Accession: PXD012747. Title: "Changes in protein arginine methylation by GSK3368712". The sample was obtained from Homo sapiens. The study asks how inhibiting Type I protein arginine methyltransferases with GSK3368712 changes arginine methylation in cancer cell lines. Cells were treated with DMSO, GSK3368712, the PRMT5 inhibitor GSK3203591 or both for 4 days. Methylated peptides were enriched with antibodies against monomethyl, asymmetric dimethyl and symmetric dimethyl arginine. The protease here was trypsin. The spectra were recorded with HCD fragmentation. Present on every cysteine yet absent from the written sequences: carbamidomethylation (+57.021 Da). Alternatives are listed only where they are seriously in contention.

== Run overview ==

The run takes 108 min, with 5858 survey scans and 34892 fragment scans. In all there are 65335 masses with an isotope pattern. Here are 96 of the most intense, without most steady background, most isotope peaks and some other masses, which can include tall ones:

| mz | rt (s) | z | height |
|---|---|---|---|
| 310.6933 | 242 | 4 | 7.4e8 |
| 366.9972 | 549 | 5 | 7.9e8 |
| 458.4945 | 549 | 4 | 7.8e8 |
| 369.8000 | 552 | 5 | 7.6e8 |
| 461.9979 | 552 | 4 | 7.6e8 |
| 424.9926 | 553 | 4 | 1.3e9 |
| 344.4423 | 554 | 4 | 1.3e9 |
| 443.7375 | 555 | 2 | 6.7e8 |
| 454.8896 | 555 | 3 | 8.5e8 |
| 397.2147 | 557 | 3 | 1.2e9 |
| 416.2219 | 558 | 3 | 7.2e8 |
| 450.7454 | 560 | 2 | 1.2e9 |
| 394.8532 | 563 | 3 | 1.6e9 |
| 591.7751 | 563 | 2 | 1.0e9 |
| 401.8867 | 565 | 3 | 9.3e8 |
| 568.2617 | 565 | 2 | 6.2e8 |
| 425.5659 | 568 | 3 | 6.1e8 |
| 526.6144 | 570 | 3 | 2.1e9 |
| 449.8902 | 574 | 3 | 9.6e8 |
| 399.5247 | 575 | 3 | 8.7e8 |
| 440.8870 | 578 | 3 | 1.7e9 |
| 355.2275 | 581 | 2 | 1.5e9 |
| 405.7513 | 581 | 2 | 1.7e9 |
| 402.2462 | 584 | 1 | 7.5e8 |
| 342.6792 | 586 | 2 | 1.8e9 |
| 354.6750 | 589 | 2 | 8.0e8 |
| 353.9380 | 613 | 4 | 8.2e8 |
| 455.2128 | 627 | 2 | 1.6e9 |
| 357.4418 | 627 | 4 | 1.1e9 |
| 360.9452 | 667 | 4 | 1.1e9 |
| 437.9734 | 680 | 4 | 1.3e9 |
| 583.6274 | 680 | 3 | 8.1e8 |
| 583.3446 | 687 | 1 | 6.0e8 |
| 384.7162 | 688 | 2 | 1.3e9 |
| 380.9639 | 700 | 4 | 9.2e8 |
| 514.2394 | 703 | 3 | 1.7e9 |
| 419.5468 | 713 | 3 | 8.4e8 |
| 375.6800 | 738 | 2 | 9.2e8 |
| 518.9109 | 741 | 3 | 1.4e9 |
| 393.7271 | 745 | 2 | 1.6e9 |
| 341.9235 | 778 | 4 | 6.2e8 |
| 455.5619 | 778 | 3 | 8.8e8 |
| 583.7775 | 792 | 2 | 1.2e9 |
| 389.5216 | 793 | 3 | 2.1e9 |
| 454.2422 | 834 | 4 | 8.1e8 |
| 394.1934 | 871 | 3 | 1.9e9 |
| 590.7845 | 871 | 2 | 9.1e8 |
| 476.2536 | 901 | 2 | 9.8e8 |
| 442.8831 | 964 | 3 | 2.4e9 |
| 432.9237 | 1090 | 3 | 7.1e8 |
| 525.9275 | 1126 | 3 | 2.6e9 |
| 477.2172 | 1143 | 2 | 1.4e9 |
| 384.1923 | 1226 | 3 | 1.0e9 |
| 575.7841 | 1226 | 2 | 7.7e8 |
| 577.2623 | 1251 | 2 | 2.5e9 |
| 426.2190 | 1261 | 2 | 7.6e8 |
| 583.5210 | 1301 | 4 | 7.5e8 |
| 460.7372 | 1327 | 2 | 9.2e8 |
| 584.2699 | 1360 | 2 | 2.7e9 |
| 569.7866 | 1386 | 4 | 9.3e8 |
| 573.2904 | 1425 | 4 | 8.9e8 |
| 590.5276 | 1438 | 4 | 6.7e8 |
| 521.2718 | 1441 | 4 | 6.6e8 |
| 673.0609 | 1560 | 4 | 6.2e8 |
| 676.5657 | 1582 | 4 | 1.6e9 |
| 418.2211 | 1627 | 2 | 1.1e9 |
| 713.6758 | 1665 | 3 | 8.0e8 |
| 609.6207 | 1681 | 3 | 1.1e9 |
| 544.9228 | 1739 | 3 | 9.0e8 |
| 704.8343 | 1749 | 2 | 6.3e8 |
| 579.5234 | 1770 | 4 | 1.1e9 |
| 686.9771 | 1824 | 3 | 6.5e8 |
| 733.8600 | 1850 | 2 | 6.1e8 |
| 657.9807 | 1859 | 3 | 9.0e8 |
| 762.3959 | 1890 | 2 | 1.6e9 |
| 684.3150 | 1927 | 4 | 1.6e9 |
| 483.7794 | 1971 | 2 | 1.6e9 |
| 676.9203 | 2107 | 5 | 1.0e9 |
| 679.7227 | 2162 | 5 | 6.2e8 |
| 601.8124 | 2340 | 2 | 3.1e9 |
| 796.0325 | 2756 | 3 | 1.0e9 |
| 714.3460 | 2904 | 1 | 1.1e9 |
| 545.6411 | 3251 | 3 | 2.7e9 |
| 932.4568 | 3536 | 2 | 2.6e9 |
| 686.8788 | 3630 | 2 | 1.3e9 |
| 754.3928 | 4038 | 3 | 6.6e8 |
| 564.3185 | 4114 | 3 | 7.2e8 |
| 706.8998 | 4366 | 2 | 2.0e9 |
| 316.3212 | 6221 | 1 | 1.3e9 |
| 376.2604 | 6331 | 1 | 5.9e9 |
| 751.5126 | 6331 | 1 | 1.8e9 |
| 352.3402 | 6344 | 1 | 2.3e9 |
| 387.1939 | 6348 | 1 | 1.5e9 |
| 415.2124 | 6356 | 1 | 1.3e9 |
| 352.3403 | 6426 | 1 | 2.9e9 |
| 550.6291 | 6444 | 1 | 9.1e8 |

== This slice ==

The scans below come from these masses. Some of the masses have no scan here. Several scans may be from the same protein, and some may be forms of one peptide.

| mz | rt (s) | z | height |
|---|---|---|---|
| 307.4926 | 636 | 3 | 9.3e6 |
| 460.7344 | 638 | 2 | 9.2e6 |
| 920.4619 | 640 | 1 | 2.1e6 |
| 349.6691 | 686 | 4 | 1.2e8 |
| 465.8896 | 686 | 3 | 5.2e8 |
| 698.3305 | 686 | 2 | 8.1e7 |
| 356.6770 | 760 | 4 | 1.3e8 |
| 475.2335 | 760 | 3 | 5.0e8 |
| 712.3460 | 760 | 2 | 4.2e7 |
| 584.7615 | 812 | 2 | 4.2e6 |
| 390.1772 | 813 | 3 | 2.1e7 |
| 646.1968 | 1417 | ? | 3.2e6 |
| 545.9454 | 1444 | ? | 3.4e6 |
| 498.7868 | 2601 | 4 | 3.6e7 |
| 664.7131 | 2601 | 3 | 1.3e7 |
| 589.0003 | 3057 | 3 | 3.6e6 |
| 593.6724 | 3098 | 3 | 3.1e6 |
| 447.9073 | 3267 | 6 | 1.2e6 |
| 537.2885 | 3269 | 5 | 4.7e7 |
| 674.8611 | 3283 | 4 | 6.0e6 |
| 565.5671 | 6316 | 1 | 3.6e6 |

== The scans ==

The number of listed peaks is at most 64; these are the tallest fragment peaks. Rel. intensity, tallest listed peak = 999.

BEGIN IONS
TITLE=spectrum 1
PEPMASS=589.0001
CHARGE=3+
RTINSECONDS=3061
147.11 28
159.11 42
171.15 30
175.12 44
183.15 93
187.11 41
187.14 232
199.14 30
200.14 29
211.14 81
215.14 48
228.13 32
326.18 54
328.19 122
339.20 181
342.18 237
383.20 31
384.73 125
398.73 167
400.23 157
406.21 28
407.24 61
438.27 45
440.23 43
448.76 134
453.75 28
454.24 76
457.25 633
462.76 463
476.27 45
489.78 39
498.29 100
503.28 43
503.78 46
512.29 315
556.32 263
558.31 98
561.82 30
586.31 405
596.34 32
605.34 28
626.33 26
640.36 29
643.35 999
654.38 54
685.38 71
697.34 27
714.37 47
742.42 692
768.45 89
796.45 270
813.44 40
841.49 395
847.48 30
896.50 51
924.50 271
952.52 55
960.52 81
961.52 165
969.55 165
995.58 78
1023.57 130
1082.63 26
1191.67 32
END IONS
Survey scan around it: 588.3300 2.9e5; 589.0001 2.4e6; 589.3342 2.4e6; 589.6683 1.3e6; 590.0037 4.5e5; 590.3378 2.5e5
Putative peptide: GGR[+14.0157]GPFPLQVVSVGGPAR
Posterior probability: 99%
From: Constitutive coactivator of PPAR-gamma-like protein 1 (FAM120A, Q9NZB2)
Ions assigned:
y1	175.12
y4	400.23
y5	457.25
y6	556.32
y7	643.35
y8	742.42
y9	841.49
y10	969.55
y11	1082.63
b4	342.18
b6	586.31
b8	796.45
b8 2+	398.73
b9	924.50
b9 2+	462.76
b10	1023.57
b10 2+	512.29
b11 2+	561.82
b12 2+	605.34
y3-NH3	326.18
y4-NH3	383.20
y5-NH3	440.23
y7-NH3	626.33
y10-NH3	952.52
y10-H2O 2+	476.27
b9-H2O 2+	453.75
b9-NH3 2+	454.24
b10-H2O 2+	503.28
b10-NH3 2+	503.78
b12-H2O	1191.67
b12-H2O 2+	596.34
a6	558.31
a8	768.45
a10	995.58
int. VS-CO	159.11
int. VV-CO	171.15
int. PL-CO	183.15
int. VS	187.11
int. VV	199.14
int. QV-CO	200.14
int. PL	211.14
int. QV	228.13
int. PLQ	339.20
int. PLQV	438.27

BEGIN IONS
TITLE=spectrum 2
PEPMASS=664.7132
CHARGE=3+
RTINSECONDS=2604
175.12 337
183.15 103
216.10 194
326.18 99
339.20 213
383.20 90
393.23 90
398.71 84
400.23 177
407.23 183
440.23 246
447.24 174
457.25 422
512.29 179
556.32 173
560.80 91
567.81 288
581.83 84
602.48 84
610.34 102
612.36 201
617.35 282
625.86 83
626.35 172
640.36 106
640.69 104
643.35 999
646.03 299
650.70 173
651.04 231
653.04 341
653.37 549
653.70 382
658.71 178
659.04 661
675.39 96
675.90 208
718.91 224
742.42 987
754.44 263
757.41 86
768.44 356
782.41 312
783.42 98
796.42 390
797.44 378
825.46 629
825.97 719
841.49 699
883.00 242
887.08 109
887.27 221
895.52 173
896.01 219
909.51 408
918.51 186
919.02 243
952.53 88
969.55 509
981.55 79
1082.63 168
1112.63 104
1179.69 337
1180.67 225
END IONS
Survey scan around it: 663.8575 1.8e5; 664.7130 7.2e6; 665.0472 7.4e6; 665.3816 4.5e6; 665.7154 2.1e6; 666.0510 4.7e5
Relative to scan 1, this peptide measures about 227.14 Da heavier. The peaks in common include that scan's y4, y5, y6, y7, y8, y9, y10 and y11. Moved by the same mass, divided by the ion's charge: scan 1's b8 2+ to 512.29 (b10 2+ here), b10 2+ to 625.86 (b12 2+ here), b11 2+ to 675.39 (b13 2+ here), b12 2+ to 718.91 (b14 2+ here).
Putative peptide: GR[+14.0157]GGR[+14.0157]GPFPLQVVSVGGPAR
Posterior probability: 85%
From: Constitutive coactivator of PPAR-gamma-like protein 1 (FAM120A, Q9NZB2)
Ions assigned:
y1	175.12
y4	400.23
y5	457.25
y6	556.32
y7	643.35
y8	742.42
y9	841.49
y10	969.55
y11	1082.63
y12	1179.69
y16 2+	825.97
y18 2+	883.00
b8 2+	407.23
b10 2+	512.29
b12 2+	625.86
b13 2+	675.39
b14 2+	718.91
b15 2+	768.44
b17 2+	825.46
b19 2+	909.51
y3-NH3	326.18
y4-NH3	383.20
y5-NH3	440.23
y10-NH3	952.53
y12-NH3 2+	581.83
b8-NH3	796.42
b8-NH3 2+	398.71
b9-NH3 2+	447.24
b11-NH3 2+	567.81
b12-NH3 2+	617.35
precursor-H2O 3+	658.71
precursor-NH3 3+	659.04
int. PLQ	339.20

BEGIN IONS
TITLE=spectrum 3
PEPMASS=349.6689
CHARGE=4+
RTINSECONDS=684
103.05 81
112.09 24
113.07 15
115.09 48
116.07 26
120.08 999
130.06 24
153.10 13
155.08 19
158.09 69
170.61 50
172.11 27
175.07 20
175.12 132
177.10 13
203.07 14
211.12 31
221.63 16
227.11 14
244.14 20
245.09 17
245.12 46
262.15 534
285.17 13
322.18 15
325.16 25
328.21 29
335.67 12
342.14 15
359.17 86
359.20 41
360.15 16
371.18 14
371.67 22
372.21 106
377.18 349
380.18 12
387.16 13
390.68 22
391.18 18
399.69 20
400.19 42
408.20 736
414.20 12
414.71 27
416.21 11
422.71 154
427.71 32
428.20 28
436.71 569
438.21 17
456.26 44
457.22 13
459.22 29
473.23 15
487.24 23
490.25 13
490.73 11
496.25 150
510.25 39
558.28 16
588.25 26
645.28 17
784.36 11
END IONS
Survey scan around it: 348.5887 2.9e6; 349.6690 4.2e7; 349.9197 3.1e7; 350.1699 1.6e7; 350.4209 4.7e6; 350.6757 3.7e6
Putative peptide: GR[+14.0157]GMGR[+14.0157]GDGFDSR
Posterior probability: 85%
From: SERPINE1 mRNA-binding protein 1 (SERBP1, Q8NC51)
Ions assigned:
y1	175.12
y2	262.15
y3	377.18
y9 2+	490.73
b3	285.17
b4	416.21
b5	473.23
b6 2+	322.18
b8 2+	408.20
b9 2+	436.71
b10 2+	510.25
y1-NH3	158.09
y2-H2O	244.14
y2-NH3	245.12
y3-H2O	359.17
y3-NH3	360.15
b2-NH3	211.12
b8-NH3 2+	399.69
b9-H2O 2+	427.71
b9-NH3 2+	428.20
int. DS-CO	175.07
int. DS	203.07
imm(R-NH3)	112.09
imm(F)	120.08

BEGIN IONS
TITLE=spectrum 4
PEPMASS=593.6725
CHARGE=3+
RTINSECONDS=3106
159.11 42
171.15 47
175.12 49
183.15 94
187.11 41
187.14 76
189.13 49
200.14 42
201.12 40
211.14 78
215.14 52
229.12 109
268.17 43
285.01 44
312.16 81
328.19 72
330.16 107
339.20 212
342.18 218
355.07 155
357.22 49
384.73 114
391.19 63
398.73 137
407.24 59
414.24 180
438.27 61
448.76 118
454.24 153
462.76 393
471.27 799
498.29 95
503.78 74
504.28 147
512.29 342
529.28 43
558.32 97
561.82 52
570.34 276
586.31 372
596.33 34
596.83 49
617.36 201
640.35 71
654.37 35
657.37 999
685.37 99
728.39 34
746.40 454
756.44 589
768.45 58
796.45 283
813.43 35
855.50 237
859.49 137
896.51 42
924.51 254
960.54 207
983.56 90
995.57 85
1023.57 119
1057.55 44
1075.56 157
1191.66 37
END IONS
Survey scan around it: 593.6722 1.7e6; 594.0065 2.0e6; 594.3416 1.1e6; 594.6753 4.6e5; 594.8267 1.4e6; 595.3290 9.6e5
Compared with scan 1, the neutral mass is about 14.02 Da heavier. Shared peaks include that scan's b6, b8, b8 2+, b9, b9 2+, b10, b10 2+ and b11 2+. Moved by the same mass: that scan's y1 to 189.13, y4 to 414.24, y5 to 471.27, y6 to 570.34, y7 to 657.37.
Putative peptide: GGR[+14.0157]GPFPLQVVSVGGPAR[+14.0157]
Posterior probability: 80%
From: Constitutive coactivator of PPAR-gamma-like protein 1 (FAM120A, Q9NZB2), if the peptide is right
Ions assigned:
y1	189.13
y3	357.22
y4	414.24
y5	471.27
y6	570.34
y7	657.37
y8	756.44
y9	855.50
y10	983.56
b4	342.18
b6	586.31
b8	796.45
b8 2+	398.73
b9	924.51
b9 2+	462.76
b10	1023.57
b10 2+	512.29
b11 2+	561.82
y5-NH3	454.24
b10-NH3 2+	503.78
b12-H2O	1191.66
b12-H2O 2+	596.33
a6	558.32
a8	768.45
a9	896.51
a10	995.57
int. VS-CO	159.11
int. PL-CO	183.15
int. VS	187.11
int. PL	211.14
int. PLQ	339.20
int. PLQV	438.27
b12-H2O 2+ 13C	596.83

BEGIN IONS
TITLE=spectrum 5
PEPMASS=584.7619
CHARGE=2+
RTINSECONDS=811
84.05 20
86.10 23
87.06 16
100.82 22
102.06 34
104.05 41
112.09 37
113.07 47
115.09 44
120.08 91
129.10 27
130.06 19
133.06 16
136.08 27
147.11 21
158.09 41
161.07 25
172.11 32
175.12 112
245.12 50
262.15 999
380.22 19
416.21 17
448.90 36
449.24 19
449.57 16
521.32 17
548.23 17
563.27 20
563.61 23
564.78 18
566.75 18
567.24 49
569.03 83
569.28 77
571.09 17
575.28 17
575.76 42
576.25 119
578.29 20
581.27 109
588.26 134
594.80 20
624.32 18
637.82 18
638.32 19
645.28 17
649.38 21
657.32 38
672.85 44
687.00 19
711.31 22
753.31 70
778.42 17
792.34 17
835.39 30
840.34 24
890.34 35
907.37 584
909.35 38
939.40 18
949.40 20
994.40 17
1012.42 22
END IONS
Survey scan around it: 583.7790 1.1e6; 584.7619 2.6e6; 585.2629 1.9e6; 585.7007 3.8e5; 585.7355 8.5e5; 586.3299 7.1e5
Putative peptide: GMGR[+14.0157]GDGFDSR
Posterior probability: 99%
From: SERPINE1 mRNA-binding protein 1 (SERBP1, Q8NC51)
Ions assigned:
y1	175.12
y2	262.15
y5	581.27
y7	753.31
b4	416.21
b6	588.26
b7	645.28
b8	792.34
b9	907.37
b10	994.40
y1-NH3	158.09
y2-NH3	245.12
b9-NH3	890.34
a2	161.07
precursor-H2O 2+	575.76
precursor-NH3 2+	576.25
imm(M)	104.05
imm(R-NH3)	112.09
imm(F)	120.08

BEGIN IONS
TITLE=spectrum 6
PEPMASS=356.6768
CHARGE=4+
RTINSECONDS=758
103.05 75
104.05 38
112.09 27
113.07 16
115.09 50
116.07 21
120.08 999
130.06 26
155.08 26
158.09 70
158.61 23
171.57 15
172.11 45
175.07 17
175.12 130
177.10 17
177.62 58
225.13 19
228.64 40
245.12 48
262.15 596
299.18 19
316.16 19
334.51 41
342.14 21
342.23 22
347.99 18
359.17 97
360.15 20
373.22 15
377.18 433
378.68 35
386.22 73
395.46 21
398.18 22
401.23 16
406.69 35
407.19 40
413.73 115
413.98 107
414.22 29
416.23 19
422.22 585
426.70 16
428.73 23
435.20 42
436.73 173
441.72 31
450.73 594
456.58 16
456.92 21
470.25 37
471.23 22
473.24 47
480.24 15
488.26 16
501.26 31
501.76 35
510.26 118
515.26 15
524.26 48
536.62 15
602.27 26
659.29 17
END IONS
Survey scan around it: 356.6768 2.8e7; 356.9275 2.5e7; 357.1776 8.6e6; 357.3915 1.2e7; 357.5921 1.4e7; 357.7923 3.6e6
Against scan 3, this peptide measures about 28.03 Da heavier. Recurring here: that scan's y1, y2 and y3. Moved by the same mass, divided by the ion's charge: scan 3's b8 2+ to 422.22, b9 2+ to 450.73, b10 2+ to 524.26.
Putative peptide: GR[+28.0313]GMGR[+28.0313]GDGFDSR
Posterior probability: 85%
From: SERPINE1 mRNA-binding protein 1 (SERBP1, Q8NC51)
Ions assigned:
y1	175.12
y2	262.15
y3	377.18
b3	299.18
b8 2+	422.22
b9 2+	450.73
b10 2+	524.26
y1-NH3	158.09
y2-NH3	245.12
y3-H2O	359.17
y3-NH3	360.15
b2-NH3	225.13
b2-NH3 2+	113.07
b9-H2O 2+	441.72
b10-H2O 2+	515.26
imm(M)	104.05
imm(R-NH3)	112.09
imm(F)	120.08

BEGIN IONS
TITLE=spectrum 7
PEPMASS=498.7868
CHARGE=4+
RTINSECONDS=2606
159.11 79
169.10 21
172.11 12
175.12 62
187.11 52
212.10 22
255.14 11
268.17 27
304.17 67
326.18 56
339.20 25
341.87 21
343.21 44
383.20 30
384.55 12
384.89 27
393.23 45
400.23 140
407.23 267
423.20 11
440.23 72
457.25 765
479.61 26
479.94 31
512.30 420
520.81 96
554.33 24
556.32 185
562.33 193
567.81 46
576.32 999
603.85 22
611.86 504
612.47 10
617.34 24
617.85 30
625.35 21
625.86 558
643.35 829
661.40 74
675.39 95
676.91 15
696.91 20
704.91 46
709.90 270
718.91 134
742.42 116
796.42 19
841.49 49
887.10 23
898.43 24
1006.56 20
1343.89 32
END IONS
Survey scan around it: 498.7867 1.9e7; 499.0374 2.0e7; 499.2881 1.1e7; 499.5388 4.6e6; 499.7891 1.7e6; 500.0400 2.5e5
Putative peptide: GR[+28.0313]GGRGPFPLQVVSVGGPAR
Posterior probability: 25%
Runners-up: GRGGR[+28.0313]GPFPLQVVSVGGPAR, 25%
The site of the modification is ambiguous.
From: Constitutive coactivator of PPAR-gamma-like protein 1 (FAM120A, Q9NZB2), if the peptide is right
Ions assigned (top candidate):
y1	175.12
y3	343.21
y3 2+	172.11
y4	400.23
y5	457.25
y6	556.32
y7	643.35
y8	742.42
y9	841.49
b8 2+	407.23
b9 3+	304.17
b10 3+	341.87
b11 2+	576.32
b11 3+	384.55
b12 2+	625.86
b13 2+	675.39
b14 2+	718.91
b14 3+	479.61
y3-NH3	326.18
y4-NH3	383.20
y5-NH3	440.23
y7-H2O	625.35
b8-NH3	796.42
b10-NH3	1006.56
b11-NH3 2+	567.81
b12-NH3 2+	617.34
b14-H2O 2+	709.90
int. VS-CO	159.11
int. PA	169.10
int. VS	187.11
int. GGP	212.10
int. PLQ	339.20
b14 3+ 13C	479.94

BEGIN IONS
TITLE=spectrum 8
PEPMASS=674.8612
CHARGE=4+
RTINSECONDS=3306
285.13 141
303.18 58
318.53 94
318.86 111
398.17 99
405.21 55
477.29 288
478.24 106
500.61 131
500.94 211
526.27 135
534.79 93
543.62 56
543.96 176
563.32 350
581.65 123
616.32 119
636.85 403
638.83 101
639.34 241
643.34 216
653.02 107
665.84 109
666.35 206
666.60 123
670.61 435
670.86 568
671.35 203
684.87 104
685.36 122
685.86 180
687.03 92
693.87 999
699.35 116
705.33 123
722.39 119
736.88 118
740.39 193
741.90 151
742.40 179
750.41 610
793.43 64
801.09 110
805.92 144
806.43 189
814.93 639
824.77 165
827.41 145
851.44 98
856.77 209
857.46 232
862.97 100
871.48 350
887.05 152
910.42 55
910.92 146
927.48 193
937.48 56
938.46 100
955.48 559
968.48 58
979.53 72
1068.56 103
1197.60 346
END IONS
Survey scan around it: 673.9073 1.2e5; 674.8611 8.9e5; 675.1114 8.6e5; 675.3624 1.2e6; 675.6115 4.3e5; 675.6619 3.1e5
Putative peptide: KPANDITSQLEINFGDLGR[+14.0157]PGR[+14.0157]GGR
Posterior probability: 30%
Runners-up: KPANDITSQLEINFGDLGR[+14.0157]PGRGGR[+14.0157], 25%; KPANDITSQLEINFGDLGRPGR[+14.0157]GGR[+14.0157], 25%
The site of the modification is ambiguous.
From: SERPINE1 mRNA-binding protein 1 (SERBP1, Q8NC51)
Ions assigned (top candidate):
y9 2+	477.29
y9 3+	318.53
y11 2+	563.32
y12 2+	636.85
y13 2+	693.87
y14 2+	750.41
y14 3+	500.61
y15 2+	814.93
y15 3+	543.62
y16 2+	871.48
y18 3+	653.02
y24 3+	856.77
b6	639.34
b7	740.39
b8	827.41
b9	955.48
b9 2+	478.24
b10	1068.56
b10 2+	534.79
b11	1197.60
y13-H2O 2+	684.87
y13-NH3 2+	685.36
y14-NH3 2+	741.90
y15-NH3 2+	806.43
y16-NH3 2+	862.97
b7-H2O	722.39
b8-H2O 2+	405.21
b9-H2O	937.48
b9-NH3	938.46
precursor-NH3 4+	670.61
int. PAND	398.17
y9 3+ 13C	318.86
y14 3+ 13C	500.94
precursor-NH3 4+ 13C	670.86
y13-NH3 2+ 13C	685.86
y14-NH3 2+ 13C	742.40

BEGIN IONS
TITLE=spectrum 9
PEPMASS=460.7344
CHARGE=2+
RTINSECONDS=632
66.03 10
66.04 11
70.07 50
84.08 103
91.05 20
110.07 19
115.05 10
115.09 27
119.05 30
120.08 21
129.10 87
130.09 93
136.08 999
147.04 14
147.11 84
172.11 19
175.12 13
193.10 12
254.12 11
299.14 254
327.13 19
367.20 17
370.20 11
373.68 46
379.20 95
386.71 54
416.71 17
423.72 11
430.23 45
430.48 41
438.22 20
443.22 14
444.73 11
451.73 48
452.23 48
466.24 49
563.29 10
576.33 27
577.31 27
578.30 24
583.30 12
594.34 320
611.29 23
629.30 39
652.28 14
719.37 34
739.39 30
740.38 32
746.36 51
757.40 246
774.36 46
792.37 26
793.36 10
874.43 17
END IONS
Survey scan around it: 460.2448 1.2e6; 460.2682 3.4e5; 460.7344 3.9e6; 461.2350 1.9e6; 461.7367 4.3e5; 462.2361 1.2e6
Putative peptide: YYGR[+14.0157]GYK
Posterior probability: 99%
From: Constitutive coactivator of PPAR-gamma-like protein 1 (FAM120A, Q9NZB2)
Ions assigned:
y1	147.11
y3	367.20
y5	594.34
y6	757.40
y6 2+	379.20
b2	327.13
b5	611.29
b6	774.36
y1-H2O	129.10
y1-NH3	130.09
y5-NH3	577.31
y6-NH3	740.38
a2	299.14
a5	583.30
a6	746.36
precursor-H2O 2+	451.73
imm(K-NH3)	84.08
imm(Y)	136.08

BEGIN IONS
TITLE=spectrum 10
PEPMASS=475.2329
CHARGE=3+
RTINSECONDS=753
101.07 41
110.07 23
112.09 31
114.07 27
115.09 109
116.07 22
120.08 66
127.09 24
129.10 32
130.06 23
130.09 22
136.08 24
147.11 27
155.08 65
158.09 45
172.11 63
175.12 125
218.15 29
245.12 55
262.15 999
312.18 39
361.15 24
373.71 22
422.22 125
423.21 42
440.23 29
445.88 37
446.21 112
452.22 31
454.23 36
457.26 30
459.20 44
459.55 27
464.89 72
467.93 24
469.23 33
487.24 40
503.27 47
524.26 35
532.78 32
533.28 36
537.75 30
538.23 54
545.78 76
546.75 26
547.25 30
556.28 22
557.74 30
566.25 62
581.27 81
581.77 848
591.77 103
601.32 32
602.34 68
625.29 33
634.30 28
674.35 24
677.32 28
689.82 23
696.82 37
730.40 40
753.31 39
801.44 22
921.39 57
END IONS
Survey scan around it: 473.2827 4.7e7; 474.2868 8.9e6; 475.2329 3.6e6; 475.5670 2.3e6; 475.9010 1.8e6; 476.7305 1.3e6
Same neutral mass as scan 6, in a different charge state and at about the same time. Shared peaks include that scan's b8 2+, b10 2+, y1 and y2.
Putative peptide: GR[+28.0313]GMGR[+28.0313]GDGFDSR
Posterior probability: 85%
From: SERPINE1 mRNA-binding protein 1 (SERBP1, Q8NC51)
Ions assigned:
y1	175.12
y2	262.15
y5	581.27
y8 2+	469.23
y11 2+	591.77
b5	487.24
b8 2+	422.22
b10 2+	524.26
b11 2+	581.77
b12 2+	625.29
y1-NH3	158.09
y2-NH3	245.12
imm(R-NH3)	112.09
imm(F)	120.08

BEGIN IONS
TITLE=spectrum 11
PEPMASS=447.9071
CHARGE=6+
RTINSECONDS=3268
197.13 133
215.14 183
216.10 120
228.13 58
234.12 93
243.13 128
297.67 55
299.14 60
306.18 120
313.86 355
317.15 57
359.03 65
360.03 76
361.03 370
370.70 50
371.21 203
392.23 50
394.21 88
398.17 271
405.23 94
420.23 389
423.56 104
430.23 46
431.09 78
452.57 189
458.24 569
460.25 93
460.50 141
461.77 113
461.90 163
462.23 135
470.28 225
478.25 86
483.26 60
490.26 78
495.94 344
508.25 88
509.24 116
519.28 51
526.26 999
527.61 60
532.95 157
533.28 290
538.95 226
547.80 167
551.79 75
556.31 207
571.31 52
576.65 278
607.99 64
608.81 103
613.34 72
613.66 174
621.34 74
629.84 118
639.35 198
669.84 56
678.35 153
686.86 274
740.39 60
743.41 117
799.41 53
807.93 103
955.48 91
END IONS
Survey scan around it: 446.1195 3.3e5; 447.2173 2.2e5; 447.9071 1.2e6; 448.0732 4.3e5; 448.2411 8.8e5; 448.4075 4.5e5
Putative peptide: KPANDITSQLEINFGDLGR[+14.0157]PGRGGR
Posterior probability: 40%
Runners-up: KPANDITSQLEINFGDLGRPGR[+14.0157]GGR, 40%
The site of the modification is ambiguous.
From: SERPINE1 mRNA-binding protein 1 (SERBP1, Q8NC51)
Ions assigned (top candidate):
y9 2+	470.28
y9 3+	313.86
y11 2+	556.31
y11 3+	371.21
y12 2+	629.84
y12 3+	420.23
y13 2+	686.86
y13 3+	458.24
y14 2+	743.41
y14 3+	495.94
y15 2+	807.93
y15 3+	538.95
y16 3+	576.65
b5	526.26
b6	639.35
b7	740.39
b7 2+	370.70
b9	955.48
y5-NH3 2+	243.13
y8-NH3 2+	405.23
y9-NH3 2+	461.77
y10-NH3 2+	519.28
y11-NH3 2+	547.80
y13-NH3 2+	678.35
y15-NH3 2+	799.41
b4-NH3	394.21
b5-H2O	508.25
b5-NH3	509.24
b6-H2O	621.34
int. IT-H2O	197.13
int. IT	215.14
int. SQ	216.10
int. IN	228.13
int. TSQ-H2O	299.14
int. TSQ	317.15
int. PAND	398.17
int. ITSQ	430.23

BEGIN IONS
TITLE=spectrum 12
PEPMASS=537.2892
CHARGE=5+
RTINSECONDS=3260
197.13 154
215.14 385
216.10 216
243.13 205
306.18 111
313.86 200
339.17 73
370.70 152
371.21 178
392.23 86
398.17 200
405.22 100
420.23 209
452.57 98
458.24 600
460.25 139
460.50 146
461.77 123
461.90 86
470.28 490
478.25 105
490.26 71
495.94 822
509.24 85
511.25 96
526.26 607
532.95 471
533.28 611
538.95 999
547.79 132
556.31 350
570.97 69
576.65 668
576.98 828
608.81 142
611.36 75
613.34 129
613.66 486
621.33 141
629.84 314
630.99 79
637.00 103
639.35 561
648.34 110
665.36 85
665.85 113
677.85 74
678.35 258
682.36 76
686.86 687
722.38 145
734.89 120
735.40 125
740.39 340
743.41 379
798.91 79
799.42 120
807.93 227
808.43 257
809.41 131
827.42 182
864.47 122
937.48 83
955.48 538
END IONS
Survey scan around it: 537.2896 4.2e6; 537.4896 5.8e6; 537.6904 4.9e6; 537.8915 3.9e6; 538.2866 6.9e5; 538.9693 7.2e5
Putative peptide: KPANDITSQLEINFGDLGRPGR[+14.0157]GGR
Posterior probability: 50%
Runners-up: KPANDITSQLEINFGDLGR[+14.0157]PGRGGR, 40%; KPANDITSQLEINFGDLGRPGRGGR[+14.0157], 5%
The site of the modification is ambiguous.
From: SERPINE1 mRNA-binding protein 1 (SERBP1, Q8NC51)
Ions assigned (top candidate):
y9 2+	470.28
y9 3+	313.86
y11 2+	556.31
y11 3+	371.21
y12 2+	629.84
y12 3+	420.23
y13 2+	686.86
y13 3+	458.24
y14 2+	743.41
y14 3+	495.94
y15 2+	807.93
y15 3+	538.95
y16 2+	864.47
y16 3+	576.65
y18 3+	648.34
b5	526.26
b6	639.35
b7	740.39
b7 2+	370.70
b8	827.42
b9	955.48
b9 2+	478.25
y9-NH3 2+	461.77
y11-NH3 2+	547.79
y13-H2O 2+	677.85
y13-NH3 2+	678.35
y14-NH3 2+	734.89
y15-H2O 2+	798.91
y15-NH3 2+	799.42
b5-NH3	509.24
b6-H2O	621.33
b7-H2O	722.38
b8-H2O	809.41
b9-H2O	937.48
int. IT-H2O	197.13
int. IT	215.14
int. SQ	216.10
int. LE	243.13
int. PAND	398.17
int. PANDI	511.25
y16 3+ 13C	576.98
y14-NH3 2+ 13C	735.40
y15 2+ 13C	808.43

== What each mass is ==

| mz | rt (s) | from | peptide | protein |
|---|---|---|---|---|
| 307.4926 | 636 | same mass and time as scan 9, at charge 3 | YYGR[+14.0157]GYK | FAM120A |
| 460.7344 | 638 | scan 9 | YYGR[+14.0157]GYK | FAM120A |
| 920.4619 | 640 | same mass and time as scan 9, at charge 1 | YYGR[+14.0157]GYK | FAM120A |
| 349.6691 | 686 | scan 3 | GR[+14.0157]GMGR[+14.0157]GDGFDSR | SERBP1 |
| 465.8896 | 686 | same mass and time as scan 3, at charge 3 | GR[+14.0157]GMGR[+14.0157]GDGFDSR | SERBP1 |
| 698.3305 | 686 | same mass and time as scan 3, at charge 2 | GR[+14.0157]GMGR[+14.0157]GDGFDSR | SERBP1 |
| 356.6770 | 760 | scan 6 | GR[+28.0313]GMGR[+28.0313]GDGFDSR | SERBP1 |
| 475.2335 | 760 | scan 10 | GR[+28.0313]GMGR[+28.0313]GDGFDSR | SERBP1 |
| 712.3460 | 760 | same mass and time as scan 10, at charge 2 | GR[+28.0313]GMGR[+28.0313]GDGFDSR | SERBP1 |
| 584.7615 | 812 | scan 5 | GMGR[+14.0157]GDGFDSR | SERBP1 |
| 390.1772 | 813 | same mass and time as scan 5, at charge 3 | GMGR[+14.0157]GDGFDSR | SERBP1 |
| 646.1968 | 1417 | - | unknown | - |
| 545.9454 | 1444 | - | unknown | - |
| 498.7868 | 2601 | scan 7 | GR[+28.0313]GGRGPFPLQVVSVGGPAR (only a guess) | FAM120A, if the peptide is right |
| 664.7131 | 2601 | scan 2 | GR[+14.0157]GGR[+14.0157]GPFPLQVVSVGGPAR | FAM120A |
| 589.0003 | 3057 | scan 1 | GGR[+14.0157]GPFPLQVVSVGGPAR | FAM120A |
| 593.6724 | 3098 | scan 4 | GGR[+14.0157]GPFPLQVVSVGGPAR[+14.0157] (uncertain) | FAM120A, if the peptide is right |
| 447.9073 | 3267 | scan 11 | KPANDITSQLEINFGDLGR[+14.0157]PGRGGR (site uncertain) | SERBP1 |
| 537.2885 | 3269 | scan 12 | KPANDITSQLEINFGDLGRPGR[+14.0157]GGR (site uncertain) | SERBP1 |
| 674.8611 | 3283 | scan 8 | KPANDITSQLEINFGDLGR[+14.0157]PGR[+14.0157]GGR (site uncertain) | SERBP1 |
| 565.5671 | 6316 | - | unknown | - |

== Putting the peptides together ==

- Scans 1, 2 and 9: 3 peptides of Constitutive coactivator of PPAR-gamma-like protein 1 (FAM120A, Q9NZB2). These scans cover residues 963-982 and 1003-1009 of its 1118 residues. Scans 4 and 7 may belong here too.
- Scans 3, 5, 6, 8, 10, 11 and 12: 3 peptides of SERPINE1 mRNA-binding protein 1 (SERBP1, Q8NC51). These scans cover residues 176-188 and 346-370 of its 408 residues.